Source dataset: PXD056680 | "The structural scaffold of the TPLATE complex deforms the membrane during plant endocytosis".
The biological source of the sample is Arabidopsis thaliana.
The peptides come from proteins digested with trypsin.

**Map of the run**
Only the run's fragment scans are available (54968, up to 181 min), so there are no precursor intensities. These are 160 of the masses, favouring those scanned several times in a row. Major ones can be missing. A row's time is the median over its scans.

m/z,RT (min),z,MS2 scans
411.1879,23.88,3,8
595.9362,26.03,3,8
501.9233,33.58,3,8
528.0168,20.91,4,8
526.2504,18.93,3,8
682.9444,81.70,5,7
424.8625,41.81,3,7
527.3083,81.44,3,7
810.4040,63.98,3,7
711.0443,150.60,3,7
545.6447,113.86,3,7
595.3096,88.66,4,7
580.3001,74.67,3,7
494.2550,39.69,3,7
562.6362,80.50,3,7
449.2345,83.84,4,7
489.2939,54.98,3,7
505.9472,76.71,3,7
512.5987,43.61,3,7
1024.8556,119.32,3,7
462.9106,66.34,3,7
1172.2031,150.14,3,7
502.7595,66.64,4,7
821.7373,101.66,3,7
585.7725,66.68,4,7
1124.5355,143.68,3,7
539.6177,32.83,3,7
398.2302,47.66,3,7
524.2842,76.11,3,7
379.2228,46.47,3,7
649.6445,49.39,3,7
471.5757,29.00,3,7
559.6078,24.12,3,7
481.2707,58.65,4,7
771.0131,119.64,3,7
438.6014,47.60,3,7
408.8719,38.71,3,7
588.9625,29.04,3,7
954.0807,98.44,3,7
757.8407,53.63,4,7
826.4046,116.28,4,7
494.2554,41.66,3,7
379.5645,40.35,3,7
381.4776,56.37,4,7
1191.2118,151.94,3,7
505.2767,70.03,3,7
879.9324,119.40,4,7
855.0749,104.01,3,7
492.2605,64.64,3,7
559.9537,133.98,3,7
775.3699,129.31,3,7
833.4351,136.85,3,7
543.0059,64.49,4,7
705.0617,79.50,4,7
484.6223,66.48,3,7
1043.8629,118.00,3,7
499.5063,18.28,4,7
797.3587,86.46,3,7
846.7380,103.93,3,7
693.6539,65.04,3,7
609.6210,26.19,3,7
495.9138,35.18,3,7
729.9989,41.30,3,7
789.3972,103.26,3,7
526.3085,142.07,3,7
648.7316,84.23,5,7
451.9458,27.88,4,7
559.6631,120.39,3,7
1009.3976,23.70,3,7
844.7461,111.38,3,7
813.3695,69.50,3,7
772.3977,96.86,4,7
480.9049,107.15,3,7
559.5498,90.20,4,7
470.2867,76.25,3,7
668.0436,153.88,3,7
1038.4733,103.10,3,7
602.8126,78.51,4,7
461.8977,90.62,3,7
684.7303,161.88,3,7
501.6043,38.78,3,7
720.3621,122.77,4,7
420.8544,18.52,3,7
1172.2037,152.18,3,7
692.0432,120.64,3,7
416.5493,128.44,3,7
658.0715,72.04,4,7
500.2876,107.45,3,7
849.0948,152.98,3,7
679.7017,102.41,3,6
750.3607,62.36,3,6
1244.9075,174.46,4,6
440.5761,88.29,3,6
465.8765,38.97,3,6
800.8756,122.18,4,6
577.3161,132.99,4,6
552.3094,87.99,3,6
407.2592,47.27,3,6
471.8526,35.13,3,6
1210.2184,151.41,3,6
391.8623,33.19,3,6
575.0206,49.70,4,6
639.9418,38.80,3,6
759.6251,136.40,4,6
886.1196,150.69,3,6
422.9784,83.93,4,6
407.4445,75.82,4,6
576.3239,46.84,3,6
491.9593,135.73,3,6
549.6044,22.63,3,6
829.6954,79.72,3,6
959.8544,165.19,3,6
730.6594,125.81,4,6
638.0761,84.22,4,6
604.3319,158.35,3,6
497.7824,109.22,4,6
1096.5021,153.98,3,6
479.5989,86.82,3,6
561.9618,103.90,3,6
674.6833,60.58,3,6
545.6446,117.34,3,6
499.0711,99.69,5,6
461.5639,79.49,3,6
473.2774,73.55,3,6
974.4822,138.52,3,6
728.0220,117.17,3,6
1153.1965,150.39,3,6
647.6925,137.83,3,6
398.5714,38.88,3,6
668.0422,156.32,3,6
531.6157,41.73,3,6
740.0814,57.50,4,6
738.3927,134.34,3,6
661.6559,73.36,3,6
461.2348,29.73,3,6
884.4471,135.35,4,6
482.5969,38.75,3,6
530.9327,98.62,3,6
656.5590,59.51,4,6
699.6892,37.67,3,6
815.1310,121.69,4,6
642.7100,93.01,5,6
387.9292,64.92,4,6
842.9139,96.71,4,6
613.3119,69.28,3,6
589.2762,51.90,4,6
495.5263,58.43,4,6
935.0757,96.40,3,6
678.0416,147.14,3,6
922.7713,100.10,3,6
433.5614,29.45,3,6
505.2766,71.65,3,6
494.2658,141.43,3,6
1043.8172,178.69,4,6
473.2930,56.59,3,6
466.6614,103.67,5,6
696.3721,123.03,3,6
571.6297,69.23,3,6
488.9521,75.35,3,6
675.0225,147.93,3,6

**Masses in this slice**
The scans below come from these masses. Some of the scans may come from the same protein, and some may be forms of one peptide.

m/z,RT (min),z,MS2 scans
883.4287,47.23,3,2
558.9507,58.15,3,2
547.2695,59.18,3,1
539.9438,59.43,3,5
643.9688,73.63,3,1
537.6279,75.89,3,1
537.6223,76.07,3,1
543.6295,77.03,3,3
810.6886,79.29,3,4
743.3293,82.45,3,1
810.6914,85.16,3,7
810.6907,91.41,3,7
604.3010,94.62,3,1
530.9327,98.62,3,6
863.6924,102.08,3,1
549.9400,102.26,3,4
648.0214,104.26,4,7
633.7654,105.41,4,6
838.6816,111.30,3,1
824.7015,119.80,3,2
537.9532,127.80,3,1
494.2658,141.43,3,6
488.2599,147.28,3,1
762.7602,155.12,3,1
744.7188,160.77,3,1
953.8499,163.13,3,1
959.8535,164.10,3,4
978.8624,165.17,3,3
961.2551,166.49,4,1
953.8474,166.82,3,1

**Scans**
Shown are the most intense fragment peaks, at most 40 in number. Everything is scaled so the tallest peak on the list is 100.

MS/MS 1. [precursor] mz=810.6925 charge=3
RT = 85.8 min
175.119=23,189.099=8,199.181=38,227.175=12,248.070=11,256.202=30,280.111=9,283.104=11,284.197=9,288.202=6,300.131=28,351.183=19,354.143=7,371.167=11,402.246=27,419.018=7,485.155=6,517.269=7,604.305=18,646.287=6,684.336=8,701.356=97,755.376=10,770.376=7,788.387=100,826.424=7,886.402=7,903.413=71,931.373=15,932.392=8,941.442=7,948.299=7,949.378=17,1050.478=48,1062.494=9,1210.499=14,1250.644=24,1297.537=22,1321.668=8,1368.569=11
Peaks accounted for: 175.119: y(1) | 288.202: y(2) | 402.246: y(3) | 517.269: y(4) | 604.305: y(5) | 701.356: y(6) | 351.183: y(6) 2+ | 788.387: y(7) | 903.413: y(8) | 1050.478: y(9) | 1210.499: y(10) | 1297.537: y(11) | 1368.569: y(12) | 284.197: b(2) | 646.287: b(5) | 949.378: b(8) | 1062.494: b(9) | 684.336: y(6)-NH3 | 770.376: y(7)-H2O | 886.402: y(8)-NH3 | 931.373: b(8)-H2O | 256.202: a(2) | 248.070: C[Carbamidomethyl]S internal
Candidate peptides:
1) [Carbamidomethyl]-LISDC[Carbamidomethyl]SSEIASC[Carbamidomethyl]FDSPSDNLR - 45%
2) LISD[Carbamidomethyl]C[Carbamidomethyl]SSEIASC[Carbamidomethyl]FDSPSDNLR - 15%
3) LISDC[Carbamidomethyl]SSE[Carbamidomethyl]IASC[Carbamidomethyl]FDSPSDNLR - 5%
These differ only in where the modification sits.

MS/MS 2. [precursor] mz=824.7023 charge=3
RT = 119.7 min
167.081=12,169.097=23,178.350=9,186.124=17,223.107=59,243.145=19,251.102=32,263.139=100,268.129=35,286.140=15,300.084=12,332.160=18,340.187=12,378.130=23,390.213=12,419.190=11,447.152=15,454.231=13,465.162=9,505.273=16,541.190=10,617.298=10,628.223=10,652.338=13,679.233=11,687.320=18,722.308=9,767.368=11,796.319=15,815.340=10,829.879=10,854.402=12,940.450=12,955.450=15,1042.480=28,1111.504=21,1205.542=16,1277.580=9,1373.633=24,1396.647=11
Peaks accounted for: 263.139: y(2) | 505.273: y(5) | 652.338: y(6) | 767.368: y(7) | 854.402: y(8) | 955.450: y(9) | 1042.480: y(10) | 1205.542: y(11) | 1373.633: y(13) | 687.320: y(13) 2+ | 829.879: y(16) 2+ | 1111.504: y(21) 2+ | 251.102: b(2) | 628.223: b(5) | 419.190: y(8)-NH3 2+ | 796.319: b(7)-H2O | 223.107: a(2) | 169.097: PA internal | 186.124: GK internal | 243.145: GGK internal | 268.129: PST-H2O internal | 286.140: PST internal | 332.160: PAY internal | 378.130: FDD internal | 390.213: FGGK internal | 454.231: PSTPA internal | 465.162: FDDS internal | 541.190: YFDD internal
Candidate peptides:
1) SYFDDSVPSTPAYSTSDFGGKPF - 99%

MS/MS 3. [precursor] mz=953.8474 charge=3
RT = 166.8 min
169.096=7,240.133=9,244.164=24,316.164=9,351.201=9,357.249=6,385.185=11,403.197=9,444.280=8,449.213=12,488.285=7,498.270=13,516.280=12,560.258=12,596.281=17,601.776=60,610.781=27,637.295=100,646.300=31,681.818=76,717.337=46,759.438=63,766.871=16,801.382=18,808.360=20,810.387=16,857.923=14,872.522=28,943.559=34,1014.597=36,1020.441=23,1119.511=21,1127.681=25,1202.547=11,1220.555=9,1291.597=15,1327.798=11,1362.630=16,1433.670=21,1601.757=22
Peaks accounted for: 244.164: y(2) | 357.249: y(3) | 444.280: y(4) | 759.438: y(7) | 872.522: y(8) | 943.559: y(9) | 1014.597: y(10) | 1127.681: y(11) | 1327.798: y(13) | 449.213: b(4) | 596.281: b(5) | 808.360: b(7) | 1020.441: b(9) | 1119.511: b(10) | 560.258: b(10) 2+ | 1220.555: b(11) | 610.781: b(11) 2+ | 1291.597: b(12) | 646.300: b(12) 2+ | 1362.630: b(13) | 681.818: b(13) 2+ | 1433.670: b(14) | 717.337: b(14) 2+ | 766.871: b(15) 2+ | 810.387: b(16) 2+ | 1202.547: b(11)-H2O | 601.776: b(11)-H2O 2+ | 637.295: b(12)-H2O 2+ | 1601.757: b(16)-H2O | 801.382: b(16)-H2O 2+ | 857.923: b(17)-H2O 2+ | 169.096: PA internal | 316.164: PAF internal | 403.197: PAFS internal | 516.280: PAFSL internal
Candidate peptides:
1) TD[Dehydrated]LHFPDPDVTAAAVSILAALPAFSLPK - 60%
2) T[Dehydrated]DLHFPDPDVTAAAVSILAALPAFSLPK - 25%
These differ only in where the modification sits.

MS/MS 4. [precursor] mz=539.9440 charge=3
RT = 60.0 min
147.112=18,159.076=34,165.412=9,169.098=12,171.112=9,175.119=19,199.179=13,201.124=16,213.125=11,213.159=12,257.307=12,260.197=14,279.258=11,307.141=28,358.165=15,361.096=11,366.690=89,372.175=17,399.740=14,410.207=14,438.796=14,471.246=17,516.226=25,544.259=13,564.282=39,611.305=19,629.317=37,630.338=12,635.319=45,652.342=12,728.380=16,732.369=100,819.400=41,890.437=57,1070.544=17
Peaks accounted for: 147.112: y(1) | 307.141: y(2) | 564.282: y(5) | 635.319: y(6) | 732.369: y(7) | 366.690: y(7) 2+ | 819.400: y(8) | 410.207: y(8) 2+ | 890.437: y(9) | 159.076: b(2) | 516.226: b(5) | 629.317: b(6) | 728.380: b(7) | 611.305: b(6)-H2O | 169.098: PA internal | 171.112: AV internal | 213.159: IV internal | 372.175: EEI internal | 471.246: VEEI internal
Candidate peptides:
1) SAVEEIVASPASAVC[Carbamidomethyl]K - 99%

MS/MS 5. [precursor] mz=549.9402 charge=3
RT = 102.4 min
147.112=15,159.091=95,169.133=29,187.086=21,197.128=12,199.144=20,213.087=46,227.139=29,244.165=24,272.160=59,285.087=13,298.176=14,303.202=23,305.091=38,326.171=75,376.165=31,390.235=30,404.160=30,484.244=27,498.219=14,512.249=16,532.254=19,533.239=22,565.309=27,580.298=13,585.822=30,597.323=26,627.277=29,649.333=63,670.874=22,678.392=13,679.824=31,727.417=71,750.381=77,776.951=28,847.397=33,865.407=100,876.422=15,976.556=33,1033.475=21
Peaks accounted for: 147.112: y(1) | 303.202: y(3) | 390.235: y(4) | 649.333: y(6) | 750.381: y(7) | 865.407: y(8) | 272.160: b(2) | 484.244: b(4) | 597.323: b(5) | 532.254: y(5)-H2O | 533.239: y(5)-NH3 | 847.397: y(8)-H2O | 1033.475: y(9)-H2O | 679.824: y(12)-H2O 2+ | 244.165: a(2) | 213.087: PD internal | 305.091: C[Carbamidomethyl]SG internal | 326.171: PDL internal | 404.160: VC[Carbamidomethyl]SG internal | 512.249: PDLW internal | 627.277: PDLWD internal | 159.091: Imm-W
Candidate peptides:
1) [Carbamidomethyl]-LTPDLWDTVC[Carbamidomethyl]SGVK - 65%

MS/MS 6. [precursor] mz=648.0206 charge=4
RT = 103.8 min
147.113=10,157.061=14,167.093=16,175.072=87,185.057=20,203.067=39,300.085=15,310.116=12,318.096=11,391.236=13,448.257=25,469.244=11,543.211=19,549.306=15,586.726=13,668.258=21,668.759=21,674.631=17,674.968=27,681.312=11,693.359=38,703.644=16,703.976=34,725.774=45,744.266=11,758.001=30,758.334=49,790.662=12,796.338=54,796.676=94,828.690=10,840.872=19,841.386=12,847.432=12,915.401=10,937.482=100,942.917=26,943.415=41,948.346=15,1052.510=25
Peaks accounted for: 147.113: y(1) | 391.236: y(3) | 448.257: y(4) | 549.306: y(5) | 693.359: y(7) | 937.482: y(9) | 469.244: y(9) 2+ | 1052.510: y(10) | 681.312: y(12) 2+ | 840.872: y(15) 2+ | 942.917: y(17) 2+ | 674.631: y(18) 3+ | 703.644: y(19) 3+ | 758.001: y(20) 3+ | 796.338: y(21) 3+ | 203.067: b(2) | 318.096: b(3) | 185.057: b(2)-H2O | 300.085: b(3)-H2O | 744.266: b(7)-H2O | 948.346: b(9)-H2O | 175.072: a(2) | 310.116: DH[Carbamidomethyl] internal | 674.968: y(18) 3+ isotope | 703.976: y(19) 3+ isotope | 758.334: y(20) 3+ isotope | 796.676: y(21) 3+ isotope | 943.415: y(17) 2+ isotope
Candidate peptides:
1) DSDYSHGFGFDDH[Carbamidomethyl]DPFGSTGPFK - 65%
2) DSDYSHGFGFDD[Carbamidomethyl]HDPFGSTGPFK - 5%
These differ only in where the modification sits.

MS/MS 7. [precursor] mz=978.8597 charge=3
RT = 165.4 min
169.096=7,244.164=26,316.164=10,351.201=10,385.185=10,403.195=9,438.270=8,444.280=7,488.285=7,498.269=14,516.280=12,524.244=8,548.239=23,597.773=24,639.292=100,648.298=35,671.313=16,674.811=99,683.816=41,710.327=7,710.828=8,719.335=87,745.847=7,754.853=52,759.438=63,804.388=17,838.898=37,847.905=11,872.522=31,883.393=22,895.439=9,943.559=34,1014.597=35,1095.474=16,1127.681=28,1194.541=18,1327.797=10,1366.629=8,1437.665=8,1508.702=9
Peaks accounted for: 244.164: y(2) | 444.280: y(4) | 759.438: y(7) | 872.522: y(8) | 943.559: y(9) | 1014.597: y(10) | 1127.681: y(11) | 1327.797: y(13) | 524.244: b(4) | 671.313: b(5) | 883.393: b(7) | 1095.474: b(9) | 548.239: b(9) 2+ | 1194.541: b(10) | 597.773: b(10) 2+ | 648.298: b(11) 2+ | 1366.629: b(12) | 683.816: b(12) 2+ | 1437.665: b(13) | 719.335: b(13) 2+ | 1508.702: b(14) | 754.853: b(14) 2+ | 804.388: b(15) 2+ | 847.905: b(16) 2+ | 639.292: b(11)-H2O 2+ | 674.811: b(12)-H2O 2+ | 710.327: b(13)-H2O 2+ | 745.847: b(14)-H2O 2+ | 838.898: b(16)-H2O 2+ | 895.439: b(17)-H2O 2+ | 169.096: PA internal | 316.164: PAF internal | 403.195: PAFS internal | 516.280: PAFSL internal | 710.828: b(13)-H2O 2+ isotope
Candidate peptides:
1) TDLH[Carbamidomethyl]FPDPDVTAAAVSILAALPAFSLPK - 60%
2) TD[Carbamidomethyl]LHFPDPDVTAAAVSILAALPAFSLPK - 5%
These differ only in where the modification sits.

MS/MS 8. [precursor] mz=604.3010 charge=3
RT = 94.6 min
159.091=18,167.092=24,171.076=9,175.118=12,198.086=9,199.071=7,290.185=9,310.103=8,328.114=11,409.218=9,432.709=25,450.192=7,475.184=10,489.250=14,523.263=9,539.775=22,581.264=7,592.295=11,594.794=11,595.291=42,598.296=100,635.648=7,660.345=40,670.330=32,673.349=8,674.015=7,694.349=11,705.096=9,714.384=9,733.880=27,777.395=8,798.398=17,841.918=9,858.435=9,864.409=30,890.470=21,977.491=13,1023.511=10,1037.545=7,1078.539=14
Peaks accounted for: 175.118: y(1) | 409.218: y(3) | 523.263: y(4) | 670.330: y(5) | 864.409: y(6) | 432.709: y(6) 2+ | 977.491: y(7) | 489.250: y(7) 2+ | 1078.539: y(8) | 539.775: y(8) 2+ | 660.345: y(10) 2+ | 733.880: y(11) 2+ | 798.398: y(12) 2+ | 841.918: y(13) 2+ | 594.794: y(9)-H2O 2+ | 595.291: y(9)-NH3 2+ | 198.086: b(2)-H2O | 199.071: b(2)-NH3 | 328.114: b(3)-NH3 | 475.184: b(4)-NH3 | 598.296: precursor-H2O 3+
Candidate peptides:
1) QSEFLQTLH[Carbamidomethyl]FNSFR - 90%

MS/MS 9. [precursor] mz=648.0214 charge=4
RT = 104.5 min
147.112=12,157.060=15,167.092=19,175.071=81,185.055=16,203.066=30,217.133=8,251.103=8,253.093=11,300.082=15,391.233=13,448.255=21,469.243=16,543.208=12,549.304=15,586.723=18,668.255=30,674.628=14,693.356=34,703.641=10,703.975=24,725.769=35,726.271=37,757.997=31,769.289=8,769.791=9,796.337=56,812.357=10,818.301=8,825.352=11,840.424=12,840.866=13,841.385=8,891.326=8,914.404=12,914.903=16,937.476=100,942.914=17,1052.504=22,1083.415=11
Peaks accounted for: 147.112: y(1) | 391.233: y(3) | 448.255: y(4) | 549.304: y(5) | 693.356: y(7) | 840.424: y(8) | 937.476: y(9) | 469.243: y(9) 2+ | 1052.504: y(10) | 812.357: y(14) 2+ | 840.866: y(15) 2+ | 914.404: y(16) 2+ | 942.914: y(17) 2+ | 674.628: y(18) 3+ | 703.641: y(19) 3+ | 757.997: y(20) 3+ | 796.337: y(21) 3+ | 825.352: y(22) 3+ | 203.066: b(2) | 769.289: b(13) 2+ | 185.055: b(2)-H2O | 300.082: b(3)-H2O | 891.326: b(8)-H2O | 175.071: a(2) | 251.103: YS internal | 703.975: y(19) 3+ isotope | 769.791: b(13) 2+ isotope | 914.903: y(16) 2+ isotope
Candidate peptides:
1) DSDYSHGFGFDDH[Carbamidomethyl]DPFGSTGPFK - 60%
2) DSDYSHGFGFD[Carbamidomethyl]DHDPFGSTGPFK - 5%
3) DSDYSHGFGFDD[Carbamidomethyl]HDPFGSTGPFK - 5%
These differ only in where the modification sits.

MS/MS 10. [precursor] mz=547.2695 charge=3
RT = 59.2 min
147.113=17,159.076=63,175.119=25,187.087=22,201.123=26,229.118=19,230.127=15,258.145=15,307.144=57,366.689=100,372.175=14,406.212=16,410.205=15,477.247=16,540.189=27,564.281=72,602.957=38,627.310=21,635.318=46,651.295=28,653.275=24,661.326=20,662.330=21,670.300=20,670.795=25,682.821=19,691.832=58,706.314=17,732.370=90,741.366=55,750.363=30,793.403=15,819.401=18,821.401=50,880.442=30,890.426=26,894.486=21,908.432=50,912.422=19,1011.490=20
Relative to scan 4, this peptide measures about 21.98 Da heavier. The peaks in common include scan 4's y(1), y(2), y(5), y(6), y(7), y(7) 2+, y(8) and y(8) 2+. Moved by the same mass: that scan's b(6) to 651.295, b(7) to 750.363.
Peaks accounted for: 147.113: y(1) | 307.144: y(2) | 406.212: y(3) | 477.247: y(4) | 564.281: y(5) | 635.318: y(6) | 732.370: y(7) | 366.689: y(7) 2+ | 819.401: y(8) | 410.205: y(8) 2+ | 627.310: y(12) 2+ | 691.832: y(13) 2+ | 741.366: y(14) 2+ | 159.076: b(2) | 258.145: b(3) | 651.295: b(6) | 750.363: b(7) | 821.401: b(8) | 908.432: b(9) | 682.821: y(13)-H2O 2+ | 793.403: a(8) | 880.442: a(9) | 201.123: VE-CO internal | 229.118: VE internal
Candidate peptides:
1) SAVEEIVASPASAVC[Carbamidomethyl]K, carrying a sodium ion in place of a proton (+21.982 Da) at an undetermined site - 90%

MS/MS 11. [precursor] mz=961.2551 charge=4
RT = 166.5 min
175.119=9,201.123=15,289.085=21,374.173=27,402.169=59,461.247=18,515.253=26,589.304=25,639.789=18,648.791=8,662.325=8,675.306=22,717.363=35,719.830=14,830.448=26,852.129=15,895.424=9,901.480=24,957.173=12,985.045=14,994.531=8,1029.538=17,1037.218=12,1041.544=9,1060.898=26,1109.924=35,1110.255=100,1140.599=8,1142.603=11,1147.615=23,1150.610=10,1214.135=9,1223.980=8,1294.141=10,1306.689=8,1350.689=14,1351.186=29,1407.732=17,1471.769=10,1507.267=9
Peaks accounted for: 175.119: y(1) | 461.247: y(5) | 589.304: y(6) | 717.363: y(7) | 830.448: y(8) | 901.480: y(9) | 1029.538: y(10) | 985.045: y(19) 2+ | 852.129: y(24) 3+ | 994.531: y(28) 3+ | 1037.218: y(29) 3+ | 1060.898: y(30) 3+ | 1109.924: y(31) 3+ | 1147.615: y(32) 3+ | 289.085: b(2) | 402.169: b(3) | 515.253: b(4) | 662.325: b(5) | 1294.141: b(23) 2+ | 1350.689: b(24) 2+ | 374.173: a(3) | 1110.255: y(31) 3+ isotope | 1351.186: b(24) 2+ isotope
Candidate peptides:
1) [Acetyl]-MDILFAQIQADLRSNDALRQSSALLQALQQSAAGR - 99%

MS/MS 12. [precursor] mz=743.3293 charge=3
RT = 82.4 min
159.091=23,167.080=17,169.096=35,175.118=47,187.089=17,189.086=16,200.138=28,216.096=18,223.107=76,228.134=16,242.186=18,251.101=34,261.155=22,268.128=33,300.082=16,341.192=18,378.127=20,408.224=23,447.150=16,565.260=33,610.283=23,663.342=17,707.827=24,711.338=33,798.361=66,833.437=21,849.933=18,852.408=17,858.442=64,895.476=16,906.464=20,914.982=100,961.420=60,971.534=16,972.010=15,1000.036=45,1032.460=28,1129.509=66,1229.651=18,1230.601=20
Relative to scan 2, the neutral mass is about 244.12 Da lighter. Recurring here: scan 2's b(2). Shifted by that mass: scan 2's y(5) to 261.155 (y(3) here), y(6) to 408.224 (y(4) here), y(8) to 610.283 (y(6) here), y(9) to 711.338 (y(7) here), y(10) to 798.361 (y(8) here).
Peaks accounted for: 261.155: y(3) | 408.224: y(4) | 610.283: y(6) | 711.338: y(7) | 798.361: y(8) | 961.420: y(9) | 1032.460: y(10) | 1129.509: y(11) | 565.260: y(11) 2+ | 707.827: y(14) 2+ | 251.101: b(2) | 223.107: a(2) | 169.096: PA internal | 189.086: ST internal | 378.127: FDD internal
Candidate peptides:
1) SYFDDSVPSTPAYSTSDFGGK - 99%

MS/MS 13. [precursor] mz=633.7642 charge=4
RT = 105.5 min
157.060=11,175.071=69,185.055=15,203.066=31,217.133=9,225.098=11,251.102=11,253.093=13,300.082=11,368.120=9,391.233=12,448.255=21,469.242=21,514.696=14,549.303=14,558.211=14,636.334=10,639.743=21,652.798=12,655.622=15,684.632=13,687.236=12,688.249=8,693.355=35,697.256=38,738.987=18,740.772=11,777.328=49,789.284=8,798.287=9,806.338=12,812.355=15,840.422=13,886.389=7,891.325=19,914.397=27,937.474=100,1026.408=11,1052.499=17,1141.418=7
Peaks accounted for: 391.233: y(3) | 448.255: y(4) | 549.303: y(5) | 636.334: y(6) | 693.355: y(7) | 840.422: y(8) | 937.474: y(9) | 469.242: y(9) 2+ | 1052.499: y(10) | 652.798: y(12) 2+ | 812.355: y(15) 2+ | 914.397: y(17) 2+ | 655.622: y(18) 3+ | 684.632: y(19) 3+ | 738.987: y(20) 3+ | 777.328: y(21) 3+ | 806.338: y(22) 3+ | 203.066: b(2) | 740.772: b(13) 2+ | 798.287: b(14) 2+ | 185.055: b(2)-H2O | 300.082: b(3)-H2O | 687.236: b(6)-H2O | 891.325: b(8)-H2O | 789.284: b(14)-H2O 2+ | 175.071: a(2) | 225.098: SH internal | 251.102: YS internal | 253.093: DH internal | 368.120: DDH internal
Candidate peptides:
1) DSDYSHGFGFDDHDPFGSTGPFK - 99%

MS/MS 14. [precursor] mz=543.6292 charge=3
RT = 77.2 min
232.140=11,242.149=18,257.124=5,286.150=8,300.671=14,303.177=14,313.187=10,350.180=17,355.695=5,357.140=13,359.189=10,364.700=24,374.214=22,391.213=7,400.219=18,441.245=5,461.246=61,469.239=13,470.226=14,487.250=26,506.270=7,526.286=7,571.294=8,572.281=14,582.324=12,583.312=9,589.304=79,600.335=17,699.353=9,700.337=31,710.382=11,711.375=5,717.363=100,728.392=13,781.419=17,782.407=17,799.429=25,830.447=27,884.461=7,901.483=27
Against scan 11, this peptide measures about 2213.13 Da lighter. The peaks in common include scan 11's y(5), y(6), y(7), y(8) and y(9).
Peaks accounted for: 232.140: y(2) | 303.177: y(3) | 374.214: y(4) | 461.246: y(5) | 589.304: y(6) | 717.363: y(7) | 359.189: y(7) 2+ | 830.447: y(8) | 901.483: y(9) | 487.250: b(5) | 600.335: b(6) | 728.392: b(7) | 799.429: b(8) | 286.150: y(3)-NH3 | 571.294: y(6)-H2O | 572.281: y(6)-NH3 | 699.353: y(7)-H2O | 700.337: y(7)-NH3 | 350.180: y(7)-H2O 2+ | 884.461: y(9)-NH3 | 506.270: y(10)-H2O 2+ | 357.140: b(4)-NH3 | 469.239: b(5)-H2O | 470.226: b(5)-NH3 | 582.324: b(6)-H2O | 583.312: b(6)-NH3 | 710.382: b(7)-H2O | 781.419: b(8)-H2O | 782.407: b(8)-NH3 | 242.149: LQ internal | 257.124: QQ internal | 313.187: LQA internal | 441.245: QALQ internal
Candidate peptides:
1) QSSALLQALQQSAAGR - 99%

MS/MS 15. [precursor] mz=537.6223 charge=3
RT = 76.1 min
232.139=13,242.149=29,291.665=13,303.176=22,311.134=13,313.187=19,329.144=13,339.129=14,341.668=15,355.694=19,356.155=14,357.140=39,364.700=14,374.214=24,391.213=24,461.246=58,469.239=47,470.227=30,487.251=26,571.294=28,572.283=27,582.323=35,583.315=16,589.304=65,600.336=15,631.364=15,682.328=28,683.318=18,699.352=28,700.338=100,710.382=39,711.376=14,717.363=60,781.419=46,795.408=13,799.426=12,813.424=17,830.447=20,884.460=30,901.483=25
Peaks accounted for: no assignments
Candidate peptides: none found

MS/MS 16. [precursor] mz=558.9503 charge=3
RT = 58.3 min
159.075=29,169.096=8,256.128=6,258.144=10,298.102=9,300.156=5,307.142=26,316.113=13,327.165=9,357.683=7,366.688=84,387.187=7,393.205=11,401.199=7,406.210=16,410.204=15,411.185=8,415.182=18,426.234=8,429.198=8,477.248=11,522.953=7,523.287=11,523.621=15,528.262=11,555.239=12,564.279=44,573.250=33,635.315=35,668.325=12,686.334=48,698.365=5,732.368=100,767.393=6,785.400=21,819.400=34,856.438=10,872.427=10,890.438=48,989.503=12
Compared with scan 4, this peptide measures about 57.02 Da heavier. Recurring here: that scan's y(2), y(5), y(6), y(7), y(7) 2+, y(8), y(8) 2+ and y(9). Moved by the same mass: scan 4's b(5) to 573.250, b(6) to 686.334, b(7) to 785.400.
Peaks accounted for: 307.142: y(2) | 406.210: y(3) | 477.248: y(4) | 564.279: y(5) | 635.315: y(6) | 732.368: y(7) | 366.688: y(7) 2+ | 819.400: y(8) | 410.204: y(8) 2+ | 890.438: y(9) | 989.503: y(10) | 159.075: b(2) | 258.144: b(3) | 387.187: b(4) | 573.250: b(5) | 686.334: b(6) | 785.400: b(7) | 856.438: b(8) | 357.683: y(7)-H2O 2+ | 401.199: y(8)-H2O 2+ | 872.427: y(9)-H2O | 555.239: b(5)-H2O | 668.325: b(6)-H2O | 767.393: b(7)-H2O | 169.096: PA internal | 256.128: ASP internal | 298.102: EE[Carbamidomethyl]-H2O internal | 300.156: E[Carbamidomethyl]I internal | 316.113: EE[Carbamidomethyl] internal | 327.165: ASPA internal | 411.185: EE[Carbamidomethyl]I-H2O internal | 415.182: VEE[Carbamidomethyl] internal | 426.234: PASAV internal | 429.198: EE[Carbamidomethyl]I internal | 528.262: VEE[Carbamidomethyl]I internal
Candidate peptides:
1) SAVEE[Carbamidomethyl]IVASPASAVC[Carbamidomethyl]K - 80%
2) SAVE[Carbamidomethyl]EIVASPASAVC[Carbamidomethyl]K - 5%
These differ only in where the modification sits.

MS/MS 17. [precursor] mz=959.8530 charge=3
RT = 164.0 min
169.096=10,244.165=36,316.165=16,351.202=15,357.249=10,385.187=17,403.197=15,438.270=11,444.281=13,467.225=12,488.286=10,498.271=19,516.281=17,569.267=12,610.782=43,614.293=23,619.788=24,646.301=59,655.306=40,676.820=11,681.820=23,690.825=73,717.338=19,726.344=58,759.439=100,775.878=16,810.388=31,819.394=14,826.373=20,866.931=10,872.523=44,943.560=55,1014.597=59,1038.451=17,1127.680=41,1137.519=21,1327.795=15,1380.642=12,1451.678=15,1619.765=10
Peaks accounted for: 244.165: y(2) | 357.249: y(3) | 444.281: y(4) | 759.439: y(7) | 872.523: y(8) | 943.560: y(9) | 1014.597: y(10) | 1127.680: y(11) | 1327.795: y(13) | 467.225: b(4) | 614.293: b(5) | 826.373: b(7) | 1038.451: b(9) | 1137.519: b(10) | 569.267: b(10) 2+ | 619.788: b(11) 2+ | 655.306: b(12) 2+ | 1380.642: b(13) | 690.825: b(13) 2+ | 1451.678: b(14) | 726.344: b(14) 2+ | 775.878: b(15) 2+ | 819.394: b(16) 2+ | 610.782: b(11)-H2O 2+ | 646.301: b(12)-H2O 2+ | 681.820: b(13)-H2O 2+ | 717.338: b(14)-H2O 2+ | 1619.765: b(16)-H2O | 810.388: b(16)-H2O 2+ | 866.931: b(17)-H2O 2+ | 169.096: PA internal | 316.165: PAF internal | 403.197: PAFS internal | 516.281: PAFSL internal
Candidate peptides:
1) TDLHFPDPDVTAAAVSILAALPAFSLPK - 99%

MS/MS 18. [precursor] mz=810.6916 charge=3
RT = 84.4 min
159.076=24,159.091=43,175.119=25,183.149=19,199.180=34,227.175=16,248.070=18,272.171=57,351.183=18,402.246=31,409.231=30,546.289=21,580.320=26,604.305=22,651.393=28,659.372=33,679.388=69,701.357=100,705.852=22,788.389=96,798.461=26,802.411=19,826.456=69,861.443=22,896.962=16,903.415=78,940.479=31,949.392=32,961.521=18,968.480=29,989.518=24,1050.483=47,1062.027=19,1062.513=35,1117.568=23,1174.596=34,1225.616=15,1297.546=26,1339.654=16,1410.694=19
Peaks accounted for: 175.119: y(1) | 402.246: y(3) | 604.305: y(5) | 701.357: y(6) | 351.183: y(6) 2+ | 788.389: y(7) | 903.415: y(8) | 1050.483: y(9) | 1297.546: y(11) | 227.175: b(2) | 949.392: b(8) | 199.180: a(2)
Candidate peptides:
1) LISDC[Carbamidomethyl]SSE[Carbamidomethyl]IASC[Carbamidomethyl]FDSPSDNLR - 45%
2) LISD[Carbamidomethyl]C[Carbamidomethyl]SSEIASC[Carbamidomethyl]FDSPSDNLR - 20%
3) [Carbamidomethyl]-LISDC[Carbamidomethyl]SSEIASC[Carbamidomethyl]FDSPSDNLR - 5%
These differ only in where the modification sits.

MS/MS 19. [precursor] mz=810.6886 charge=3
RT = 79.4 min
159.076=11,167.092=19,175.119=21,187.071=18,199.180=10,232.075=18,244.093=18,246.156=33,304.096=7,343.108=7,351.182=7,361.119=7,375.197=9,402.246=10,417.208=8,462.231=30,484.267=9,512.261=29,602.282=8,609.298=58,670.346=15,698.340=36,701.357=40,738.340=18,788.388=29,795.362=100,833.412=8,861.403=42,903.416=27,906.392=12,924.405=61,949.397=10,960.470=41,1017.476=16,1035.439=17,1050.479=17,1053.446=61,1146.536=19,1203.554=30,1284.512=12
Peaks accounted for: 175.119: y(1) | 402.246: y(3) | 701.357: y(6) | 351.182: y(6) 2+ | 788.388: y(7) | 903.416: y(8) | 1050.479: y(9) | 949.397: b(8)
Candidate peptides:
1) [Carbamidomethyl]-LISDC[Carbamidomethyl]SSEIASC[Carbamidomethyl]FDSPSDNLR - 35%

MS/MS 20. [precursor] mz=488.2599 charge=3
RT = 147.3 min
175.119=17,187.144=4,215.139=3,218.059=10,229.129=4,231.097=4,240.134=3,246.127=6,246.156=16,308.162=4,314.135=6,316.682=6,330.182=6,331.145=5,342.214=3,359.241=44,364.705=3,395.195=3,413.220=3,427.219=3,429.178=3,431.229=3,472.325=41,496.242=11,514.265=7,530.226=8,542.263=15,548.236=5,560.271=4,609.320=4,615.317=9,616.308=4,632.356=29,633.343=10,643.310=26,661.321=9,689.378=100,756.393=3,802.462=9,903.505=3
Peaks accounted for: 175.119: y(1) | 246.156: y(2) | 359.241: y(3) | 472.325: y(4) | 632.356: y(5) | 316.682: y(5) 2+ | 689.378: y(6) | 802.462: y(7) | 903.505: y(8) | 431.229: b(4) | 560.271: b(5) | 661.321: b(6) | 229.129: y(2)-NH3 | 342.214: y(3)-NH3 | 330.182: b(3)-H2O | 413.220: b(4)-H2O | 542.263: b(5)-H2O | 643.310: b(6)-H2O | 756.393: b(7)-H2O | 187.144: TL-CO internal | 215.139: TL internal | 218.059: GC[Carbamidomethyl] internal | 231.097: ET internal | 314.135: T[Dehydrated]ET internal | 331.145: LGC[Carbamidomethyl] internal | 427.219: IT[Dehydrated]ET internal
Candidate peptides:
1) FSIT[Dehydrated]ETLGC[Carbamidomethyl]ILAR - 50%
2) FS[Dehydrated]ITETLGC[Carbamidomethyl]ILAR - 35%
3) FSITE[Dehydrated]TLGC[Carbamidomethyl]ILAR - 5%
These differ only in where the modification sits.

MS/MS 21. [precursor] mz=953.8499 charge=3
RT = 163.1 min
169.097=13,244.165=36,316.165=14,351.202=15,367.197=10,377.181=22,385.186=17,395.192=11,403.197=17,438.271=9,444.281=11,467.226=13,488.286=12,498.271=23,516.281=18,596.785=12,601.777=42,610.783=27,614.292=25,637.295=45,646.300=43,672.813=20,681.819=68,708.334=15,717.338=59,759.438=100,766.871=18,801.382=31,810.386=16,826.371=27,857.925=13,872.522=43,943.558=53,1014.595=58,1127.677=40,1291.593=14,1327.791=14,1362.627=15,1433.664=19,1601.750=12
Relative to scan 17, the neutral mass is about 18.01 Da lighter. Recurring here: scan 17's y(2), y(4), y(7), y(8), y(9), y(10), y(11) and y(13). Moved by the same mass, divided by the ion's charge: that scan's b(11) 2+ to 610.783, b(12) 2+ to 646.300, b(13) to 1362.627, b(13) 2+ to 681.819, b(14) to 1433.664.
Peaks accounted for: 244.165: y(2) | 444.281: y(4) | 759.438: y(7) | 872.522: y(8) | 943.558: y(9) | 1014.595: y(10) | 1127.677: y(11) | 1327.791: y(13) | 467.226: b(4) | 614.292: b(5) | 826.371: b(7) | 610.783: b(11) 2+ | 1291.593: b(12) | 646.300: b(12) 2+ | 1362.627: b(13) | 681.819: b(13) 2+ | 1433.664: b(14) | 717.338: b(14) 2+ | 766.871: b(15) 2+ | 810.386: b(16) 2+ | 601.777: b(11)-H2O 2+ | 637.295: b(12)-H2O 2+ | 672.813: b(13)-H2O 2+ | 708.334: b(14)-H2O 2+ | 1601.750: b(16)-H2O | 801.382: b(16)-H2O 2+ | 857.925: b(17)-H2O 2+ | 169.097: PA internal | 316.165: PAF internal | 395.192: PD[Dehydrated]VT internal | 403.197: PAFS internal | 516.281: PAFSL internal
Candidate peptides:
1) TDLHFPDPD[Dehydrated]VTAAAVSILAALPAFSLPK - 60%
2) TDLHFPDPDVT[Dehydrated]AAAVSILAALPAFSLPK - 25%
These differ only in where the modification sits.

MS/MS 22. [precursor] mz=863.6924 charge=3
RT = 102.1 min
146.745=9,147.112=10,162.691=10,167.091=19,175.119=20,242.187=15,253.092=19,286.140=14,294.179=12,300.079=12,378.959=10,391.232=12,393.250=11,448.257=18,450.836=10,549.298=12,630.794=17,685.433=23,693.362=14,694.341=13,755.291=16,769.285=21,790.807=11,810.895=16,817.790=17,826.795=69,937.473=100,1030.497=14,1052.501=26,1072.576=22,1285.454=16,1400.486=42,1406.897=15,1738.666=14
Peaks accounted for: 147.112: y(1) | 294.179: y(2) | 391.232: y(3) | 448.257: y(4) | 549.298: y(5) | 693.362: y(7) | 937.473: y(9) | 1052.501: y(10) | 1285.454: b(11) | 1400.486: b(12) | 769.285: b(13) 2+ | 826.795: b(14) 2+ | 300.079: b(3)-H2O | 817.790: b(14)-H2O 2+ | 253.092: DH internal
Candidate peptides:
1) DSDYSH[Carbamidomethyl]GFGFDDHDPFGSTGPFK - 20%
2) DSDYSHGFGFDDH[Carbamidomethyl]DPFGSTGPFK - 10%
These differ only in where the modification sits.

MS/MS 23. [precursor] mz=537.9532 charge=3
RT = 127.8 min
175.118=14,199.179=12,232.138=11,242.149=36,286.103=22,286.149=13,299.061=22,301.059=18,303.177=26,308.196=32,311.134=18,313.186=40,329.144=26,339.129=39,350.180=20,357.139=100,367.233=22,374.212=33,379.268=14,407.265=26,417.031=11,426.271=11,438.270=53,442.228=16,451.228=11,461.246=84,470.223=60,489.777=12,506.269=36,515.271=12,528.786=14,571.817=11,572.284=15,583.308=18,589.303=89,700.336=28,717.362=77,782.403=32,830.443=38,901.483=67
Relative to scan 14, this peptide measures about 17.03 Da lighter. Shared peaks include that scan's y(2), y(3), y(4), y(5), y(6), y(7), y(8) and y(9). Moved by the same mass: that scan's b(5) to 470.223, b(6) to 583.308, b(8) to 782.403.
Peaks accounted for: 175.118: y(1) | 232.138: y(2) | 303.177: y(3) | 374.212: y(4) | 461.246: y(5) | 589.303: y(6) | 717.362: y(7) | 830.443: y(8) | 901.483: y(9) | 515.271: y(10) 2+ | 571.817: y(11) 2+ | 286.103: b(3) | 357.139: b(4) | 470.223: b(5) | 583.308: b(6) | 782.403: b(8) | 286.149: y(3)-NH3 | 700.336: y(7)-NH3 | 350.180: y(7)-H2O 2+ | 506.269: y(10)-H2O 2+ | 339.129: b(4)-H2O | 329.144: a(4) | 442.228: a(5) | 242.149: LQ internal | 313.186: LQA internal | 426.271: ALLQ internal
Candidate peptides:
1) [Gln->pyro-Glu]-QSSALLQALQQSAAGR - 99%

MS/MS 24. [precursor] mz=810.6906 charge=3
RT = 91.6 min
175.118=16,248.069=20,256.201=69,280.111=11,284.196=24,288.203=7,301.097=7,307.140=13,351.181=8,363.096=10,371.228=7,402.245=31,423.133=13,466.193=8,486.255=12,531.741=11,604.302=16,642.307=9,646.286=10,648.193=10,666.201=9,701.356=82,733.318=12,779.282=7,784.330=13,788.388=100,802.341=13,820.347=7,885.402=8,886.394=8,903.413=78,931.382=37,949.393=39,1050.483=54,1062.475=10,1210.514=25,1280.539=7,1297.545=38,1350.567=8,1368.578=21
Peaks accounted for: 175.118: y(1) | 288.203: y(2) | 402.245: y(3) | 604.302: y(5) | 701.356: y(6) | 351.181: y(6) 2+ | 788.388: y(7) | 903.413: y(8) | 1050.483: y(9) | 1210.514: y(10) | 1297.545: y(11) | 1368.578: y(12) | 284.196: b(2) | 371.228: b(3) | 486.255: b(4) | 646.286: b(5) | 733.318: b(6) | 820.347: b(7) | 949.393: b(8) | 1062.475: b(9) | 885.402: y(8)-H2O | 886.394: y(8)-NH3 | 1350.567: y(12)-H2O | 802.341: b(7)-H2O | 931.382: b(8)-H2O | 256.201: a(2) | 248.069: C[Carbamidomethyl]S internal | 363.096: SDC[Carbamidomethyl] internal | 423.133: C[Carbamidomethyl]FD internal
Candidate peptides:
1) [Carbamidomethyl]-LISDC[Carbamidomethyl]SSEIASC[Carbamidomethyl]FDSPSDNLR - 65%

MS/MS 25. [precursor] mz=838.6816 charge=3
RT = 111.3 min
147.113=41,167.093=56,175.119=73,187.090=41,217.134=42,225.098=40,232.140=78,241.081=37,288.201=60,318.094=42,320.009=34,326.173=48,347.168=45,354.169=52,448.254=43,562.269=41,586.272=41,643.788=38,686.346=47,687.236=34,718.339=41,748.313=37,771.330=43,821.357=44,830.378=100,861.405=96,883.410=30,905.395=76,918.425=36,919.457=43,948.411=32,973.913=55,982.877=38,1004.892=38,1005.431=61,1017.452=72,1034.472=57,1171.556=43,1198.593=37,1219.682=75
Peaks accounted for: 147.113: y(1) | 448.254: y(4) | 919.457: y(9) | 1171.556: y(11) | 586.272: y(11) 2+ | 643.788: y(12) 2+ | 905.395: y(17) 2+ | 973.913: y(18) 2+ | 1017.452: y(19) 2+ | 771.330: y(21) 3+ | 318.094: b(3) | 687.236: b(6)-H2O
Candidate peptides:
1) DSDYSHGFGFDDHDPFGST[Dehydrated]GPFK - 20%
2) DSDYSHGFGFDDHDPFGS[Dehydrated]TGPFK - 15%
These differ only in where the modification sits.

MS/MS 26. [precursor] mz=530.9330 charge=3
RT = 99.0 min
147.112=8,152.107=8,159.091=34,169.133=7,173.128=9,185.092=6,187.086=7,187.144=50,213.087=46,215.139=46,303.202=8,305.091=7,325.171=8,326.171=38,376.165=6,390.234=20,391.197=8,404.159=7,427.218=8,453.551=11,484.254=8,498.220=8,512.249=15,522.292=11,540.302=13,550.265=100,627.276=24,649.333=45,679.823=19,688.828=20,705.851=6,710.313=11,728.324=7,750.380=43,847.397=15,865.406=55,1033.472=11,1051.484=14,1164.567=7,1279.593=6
Peaks accounted for: 147.112: y(1) | 303.202: y(3) | 152.107: y(3) 2+ | 390.234: y(4) | 550.265: y(5) | 649.333: y(6) | 325.171: y(6) 2+ | 750.380: y(7) | 865.406: y(8) | 1051.484: y(9) | 1164.567: y(10) | 1279.593: y(11) | 688.828: y(12) 2+ | 215.139: b(2) | 427.218: b(4) | 540.302: b(5) | 847.397: y(8)-H2O | 1033.472: y(9)-H2O | 679.823: y(12)-H2O 2+ | 522.292: b(5)-H2O | 187.144: a(2) | 185.092: PD-CO internal | 213.087: PD internal | 305.091: C[Carbamidomethyl]SG internal | 326.171: PDL internal | 404.159: VC[Carbamidomethyl]SG internal | 512.249: PDLW internal | 627.276: PDLWD internal | 728.324: PDLWDT internal | 159.091: Imm-W
Candidate peptides:
1) LTPDLWDTVC[Carbamidomethyl]SGVK - 99%

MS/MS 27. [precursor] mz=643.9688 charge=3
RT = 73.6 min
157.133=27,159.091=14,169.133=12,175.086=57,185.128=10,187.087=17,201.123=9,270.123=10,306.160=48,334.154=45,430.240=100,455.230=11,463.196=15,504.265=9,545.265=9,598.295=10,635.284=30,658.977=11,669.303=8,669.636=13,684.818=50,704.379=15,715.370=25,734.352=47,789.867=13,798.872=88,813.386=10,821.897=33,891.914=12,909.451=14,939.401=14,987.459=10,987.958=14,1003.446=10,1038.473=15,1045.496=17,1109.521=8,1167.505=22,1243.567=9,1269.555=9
Peaks accounted for: 430.240: y(4) | 545.265: y(5) | 715.370: y(7) | 909.451: y(8) | 455.230: y(8) 2+ | 1109.521: y(10) | 1269.555: y(11) | 635.284: y(11) 2+ | 684.818: y(12) 2+ | 734.352: y(13) 2+ | 798.872: y(14) 2+ | 891.914: y(15) 2+ | 334.154: b(2) | 463.196: b(3) | 789.867: y(14)-H2O 2+ | 306.160: a(2) | 159.091: Imm-W
Candidate peptides:
1) FWEVVC[Carbamidomethyl]AEH[Carbamidomethyl]GIDPTGR - 75%

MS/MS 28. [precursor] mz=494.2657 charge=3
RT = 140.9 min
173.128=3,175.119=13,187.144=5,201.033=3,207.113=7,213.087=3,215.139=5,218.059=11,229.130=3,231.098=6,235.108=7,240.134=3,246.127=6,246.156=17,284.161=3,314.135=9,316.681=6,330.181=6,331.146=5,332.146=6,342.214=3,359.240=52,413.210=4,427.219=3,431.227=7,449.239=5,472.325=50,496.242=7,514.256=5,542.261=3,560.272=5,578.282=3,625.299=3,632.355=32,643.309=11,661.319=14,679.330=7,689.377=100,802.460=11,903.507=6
Peaks accounted for: 175.119: y(1) | 246.156: y(2) | 359.240: y(3) | 472.325: y(4) | 632.355: y(5) | 316.681: y(5) 2+ | 689.377: y(6) | 802.460: y(7) | 903.507: y(8) | 235.108: b(2) | 449.239: b(4) | 578.282: b(5) | 679.330: b(6) | 229.130: y(2)-NH3 | 342.214: y(3)-NH3 | 330.181: b(3)-H2O | 431.227: b(4)-H2O | 560.272: b(5)-H2O | 661.319: b(6)-H2O | 207.113: a(2) | 187.144: IT-CO internal | 213.087: TE-H2O internal | 215.139: IT internal | 218.059: GC[Carbamidomethyl] internal | 231.098: TE internal | 314.135: TET-H2O internal | 331.146: LGC[Carbamidomethyl] internal | 332.146: TET internal
Candidate peptides:
1) FSITETLGC[Carbamidomethyl]ILAR - 99%

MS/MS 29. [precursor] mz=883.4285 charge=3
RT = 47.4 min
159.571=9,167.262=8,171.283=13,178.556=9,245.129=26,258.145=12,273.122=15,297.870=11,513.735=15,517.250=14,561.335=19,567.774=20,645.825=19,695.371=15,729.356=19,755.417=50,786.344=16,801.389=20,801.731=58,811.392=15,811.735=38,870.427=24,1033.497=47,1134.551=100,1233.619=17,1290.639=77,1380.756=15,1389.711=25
Peaks accounted for: no assignments
Candidate peptides: no reliable match

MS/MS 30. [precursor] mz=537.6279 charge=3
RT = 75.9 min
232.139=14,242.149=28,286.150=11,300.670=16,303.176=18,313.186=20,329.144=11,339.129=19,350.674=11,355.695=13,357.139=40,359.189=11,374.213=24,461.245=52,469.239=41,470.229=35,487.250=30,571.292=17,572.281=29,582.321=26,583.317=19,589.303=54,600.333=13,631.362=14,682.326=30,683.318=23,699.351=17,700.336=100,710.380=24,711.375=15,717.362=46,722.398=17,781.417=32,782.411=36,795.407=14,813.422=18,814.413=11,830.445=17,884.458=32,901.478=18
Peaks accounted for: no assignments
Candidate peptides: no reliable match

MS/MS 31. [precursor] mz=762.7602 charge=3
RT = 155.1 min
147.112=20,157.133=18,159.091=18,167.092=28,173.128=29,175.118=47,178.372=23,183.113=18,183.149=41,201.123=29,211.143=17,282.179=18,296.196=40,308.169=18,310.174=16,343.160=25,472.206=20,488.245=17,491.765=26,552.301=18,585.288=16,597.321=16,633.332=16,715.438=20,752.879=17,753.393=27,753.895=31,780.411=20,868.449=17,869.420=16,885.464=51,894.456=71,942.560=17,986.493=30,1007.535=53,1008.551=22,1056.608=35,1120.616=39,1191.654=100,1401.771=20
Peaks accounted for: 147.112: y(1) | 310.174: y(2) | 552.301: y(4) | 780.411: y(6) | 894.456: y(7) | 1007.535: y(8) | 1120.616: y(9) | 1191.654: y(10) | 201.123: b(2) | 885.464: b(9) | 183.113: b(2)-H2O | 296.196: b(3)-H2O | 597.321: b(6)-H2O | 173.128: a(2) | 183.149: PI-CO internal | 211.143: PI internal | 282.179: PIA internal | 343.160: LND internal
Candidate peptides:
1) VTLVDSVGNPIAILNDIEIYK - 99%

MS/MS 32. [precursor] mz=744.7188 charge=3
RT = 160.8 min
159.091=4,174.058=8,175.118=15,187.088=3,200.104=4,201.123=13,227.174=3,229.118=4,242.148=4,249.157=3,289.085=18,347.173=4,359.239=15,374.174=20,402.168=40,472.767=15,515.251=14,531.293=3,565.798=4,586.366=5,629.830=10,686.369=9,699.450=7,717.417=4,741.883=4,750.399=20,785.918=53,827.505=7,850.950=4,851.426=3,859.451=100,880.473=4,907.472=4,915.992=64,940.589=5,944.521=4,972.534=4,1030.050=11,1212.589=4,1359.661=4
Against scan 11, this peptide measures about 1609.86 Da lighter. Recurring here: scan 11's b(2), b(3), b(4) and y(1).
Peaks accounted for: 175.118: y(1) | 359.239: y(3) | 944.521: y(8) | 472.767: y(8) 2+ | 565.798: y(10) 2+ | 629.830: y(11) 2+ | 686.369: y(12) 2+ | 750.399: y(13) 2+ | 785.918: y(14) 2+ | 859.451: y(15) 2+ | 915.992: y(16) 2+ | 972.534: y(17) 2+ | 1030.050: y(18) 2+ | 174.058: b(1) | 289.085: b(2) | 402.168: b(3) | 515.251: b(4) | 741.883: y(13)-NH3 2+ | 907.472: y(16)-NH3 2+ | 374.174: a(3) | 200.104: AQ internal | 201.123: DI-CO internal | 227.174: IL internal | 229.118: DI internal | 242.148: QI internal | 347.173: FAQ internal
Candidate peptides:
1) [Acetyl]-MDILFAQIQADLRSNDALR - 99%

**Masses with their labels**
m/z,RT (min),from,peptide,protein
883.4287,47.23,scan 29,unknown,-
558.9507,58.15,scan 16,SAVEE[Carbamidomethyl]IVASPASAVC[Carbamidomethyl]K (site uncertain),TPLATE
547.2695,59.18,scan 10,"SAVEEIVASPASAVC[Carbamidomethyl]K and a sodium ion in place of a proton (+21.982 Da), position not fixed by the fragments",TPLATE
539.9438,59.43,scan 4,SAVEEIVASPASAVC[Carbamidomethyl]K,TPLATE
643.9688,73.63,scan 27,FWEVVC[Carbamidomethyl]AEH[Carbamidomethyl]GIDPTGR (uncertain),"TUBB3, if the peptide is right"
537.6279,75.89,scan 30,unknown,-
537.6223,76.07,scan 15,unknown,-
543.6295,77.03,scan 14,QSSALLQALQQSAAGR,TPLATE
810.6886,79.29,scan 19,[Carbamidomethyl]-LISDC[Carbamidomethyl]SSEIASC[Carbamidomethyl]FDSPSDNLR (only a guess),"TPLATE, if the peptide is right"
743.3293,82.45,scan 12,SYFDDSVPSTPAYSTSDFGGK,Calcium-binding EF hand family protein (A0A178WKM1)
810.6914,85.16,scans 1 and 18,LISDC[Carbamidomethyl]SSE[Carbamidomethyl]IASC[Carbamidomethyl]FDSPSDNLR (only a guess),"TPLATE, if the peptide is right"
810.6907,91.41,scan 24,[Carbamidomethyl]-LISDC[Carbamidomethyl]SSEIASC[Carbamidomethyl]FDSPSDNLR (uncertain),"TPLATE, if the peptide is right"
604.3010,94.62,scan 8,QSEFLQTLH[Carbamidomethyl]FNSFR,APS4
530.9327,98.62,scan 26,LTPDLWDTVC[Carbamidomethyl]SGVK,TPLATE
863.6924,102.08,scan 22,DSDYSH[Carbamidomethyl]GFGFDDHDPFGSTGPFK (only a guess),"Calcium-binding EF hand family protein (A0A178WKM1), if the peptide is right"
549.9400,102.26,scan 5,[Carbamidomethyl]-LTPDLWDTVC[Carbamidomethyl]SGVK (uncertain),"TPLATE, if the peptide is right"
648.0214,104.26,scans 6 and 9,DSDYSHGFGFDDH[Carbamidomethyl]DPFGSTGPFK (uncertain),"Calcium-binding EF hand family protein (A0A178WKM1), if the peptide is right"
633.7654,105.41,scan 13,DSDYSHGFGFDDHDPFGSTGPFK,Calcium-binding EF hand family protein (A0A178WKM1)
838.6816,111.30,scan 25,DSDYSHGFGFDDHDPFGST[Dehydrated]GPFK (only a guess),"Calcium-binding EF hand family protein (A0A178WKM1), if the peptide is right"
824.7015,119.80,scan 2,SYFDDSVPSTPAYSTSDFGGKPF,Calcium-binding EF hand family protein (A0A178WKM1)
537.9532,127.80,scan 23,[Gln->pyro-Glu]-QSSALLQALQQSAAGR,TPLATE
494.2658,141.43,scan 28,FSITETLGC[Carbamidomethyl]ILAR,TPLATE
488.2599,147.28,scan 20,FSIT[Dehydrated]ETLGC[Carbamidomethyl]ILAR (site uncertain),TPLATE
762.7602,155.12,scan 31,VTLVDSVGNPIAILNDIEIYK,APS4
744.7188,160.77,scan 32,[Acetyl]-MDILFAQIQADLRSNDALR,TPLATE
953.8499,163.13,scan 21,TDLHFPDPD[Dehydrated]VTAAAVSILAALPAFSLPK (site uncertain),TPLATE
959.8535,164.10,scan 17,TDLHFPDPDVTAAAVSILAALPAFSLPK,TPLATE
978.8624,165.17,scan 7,TDLH[Carbamidomethyl]FPDPDVTAAAVSILAALPAFSLPK (uncertain),"TPLATE, if the peptide is right"
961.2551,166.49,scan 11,[Acetyl]-MDILFAQIQADLRSNDALRQSSALLQALQQSAAGR,TPLATE
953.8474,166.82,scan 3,TD[Dehydrated]LHFPDPDVTAAAVSILAALPAFSLPK (site uncertain),TPLATE

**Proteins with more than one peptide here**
- Scans 2, 12 and 13: 3 peptides of Calcium-binding EF hand family protein (At1g21630, A0A178WKM1). These scans cover residues 1041-1063 and 1178-1200 of its 1218 residues. Scans 6, 9, 22 and 25 may belong here too.
- Scans 3, 4, 10, 11, 14, 16, 17, 20, 21, 23, 26, 28 and 32: 7 peptides of Protein TPLATE (TPLATE, F4J8D3). These scans cover residues 1-35, 43-58, 70-111 and 133-145 of its 1176 residues. Scans 1, 5, 7, 18, 19 and 24 may belong here too.
- Scans 8 and 31: 2 peptides of ATP sulfurylase 4, chloroplastic (APS4, Q9S7D8). These scans cover residues 112-125 and 156-176 of its 469 residues.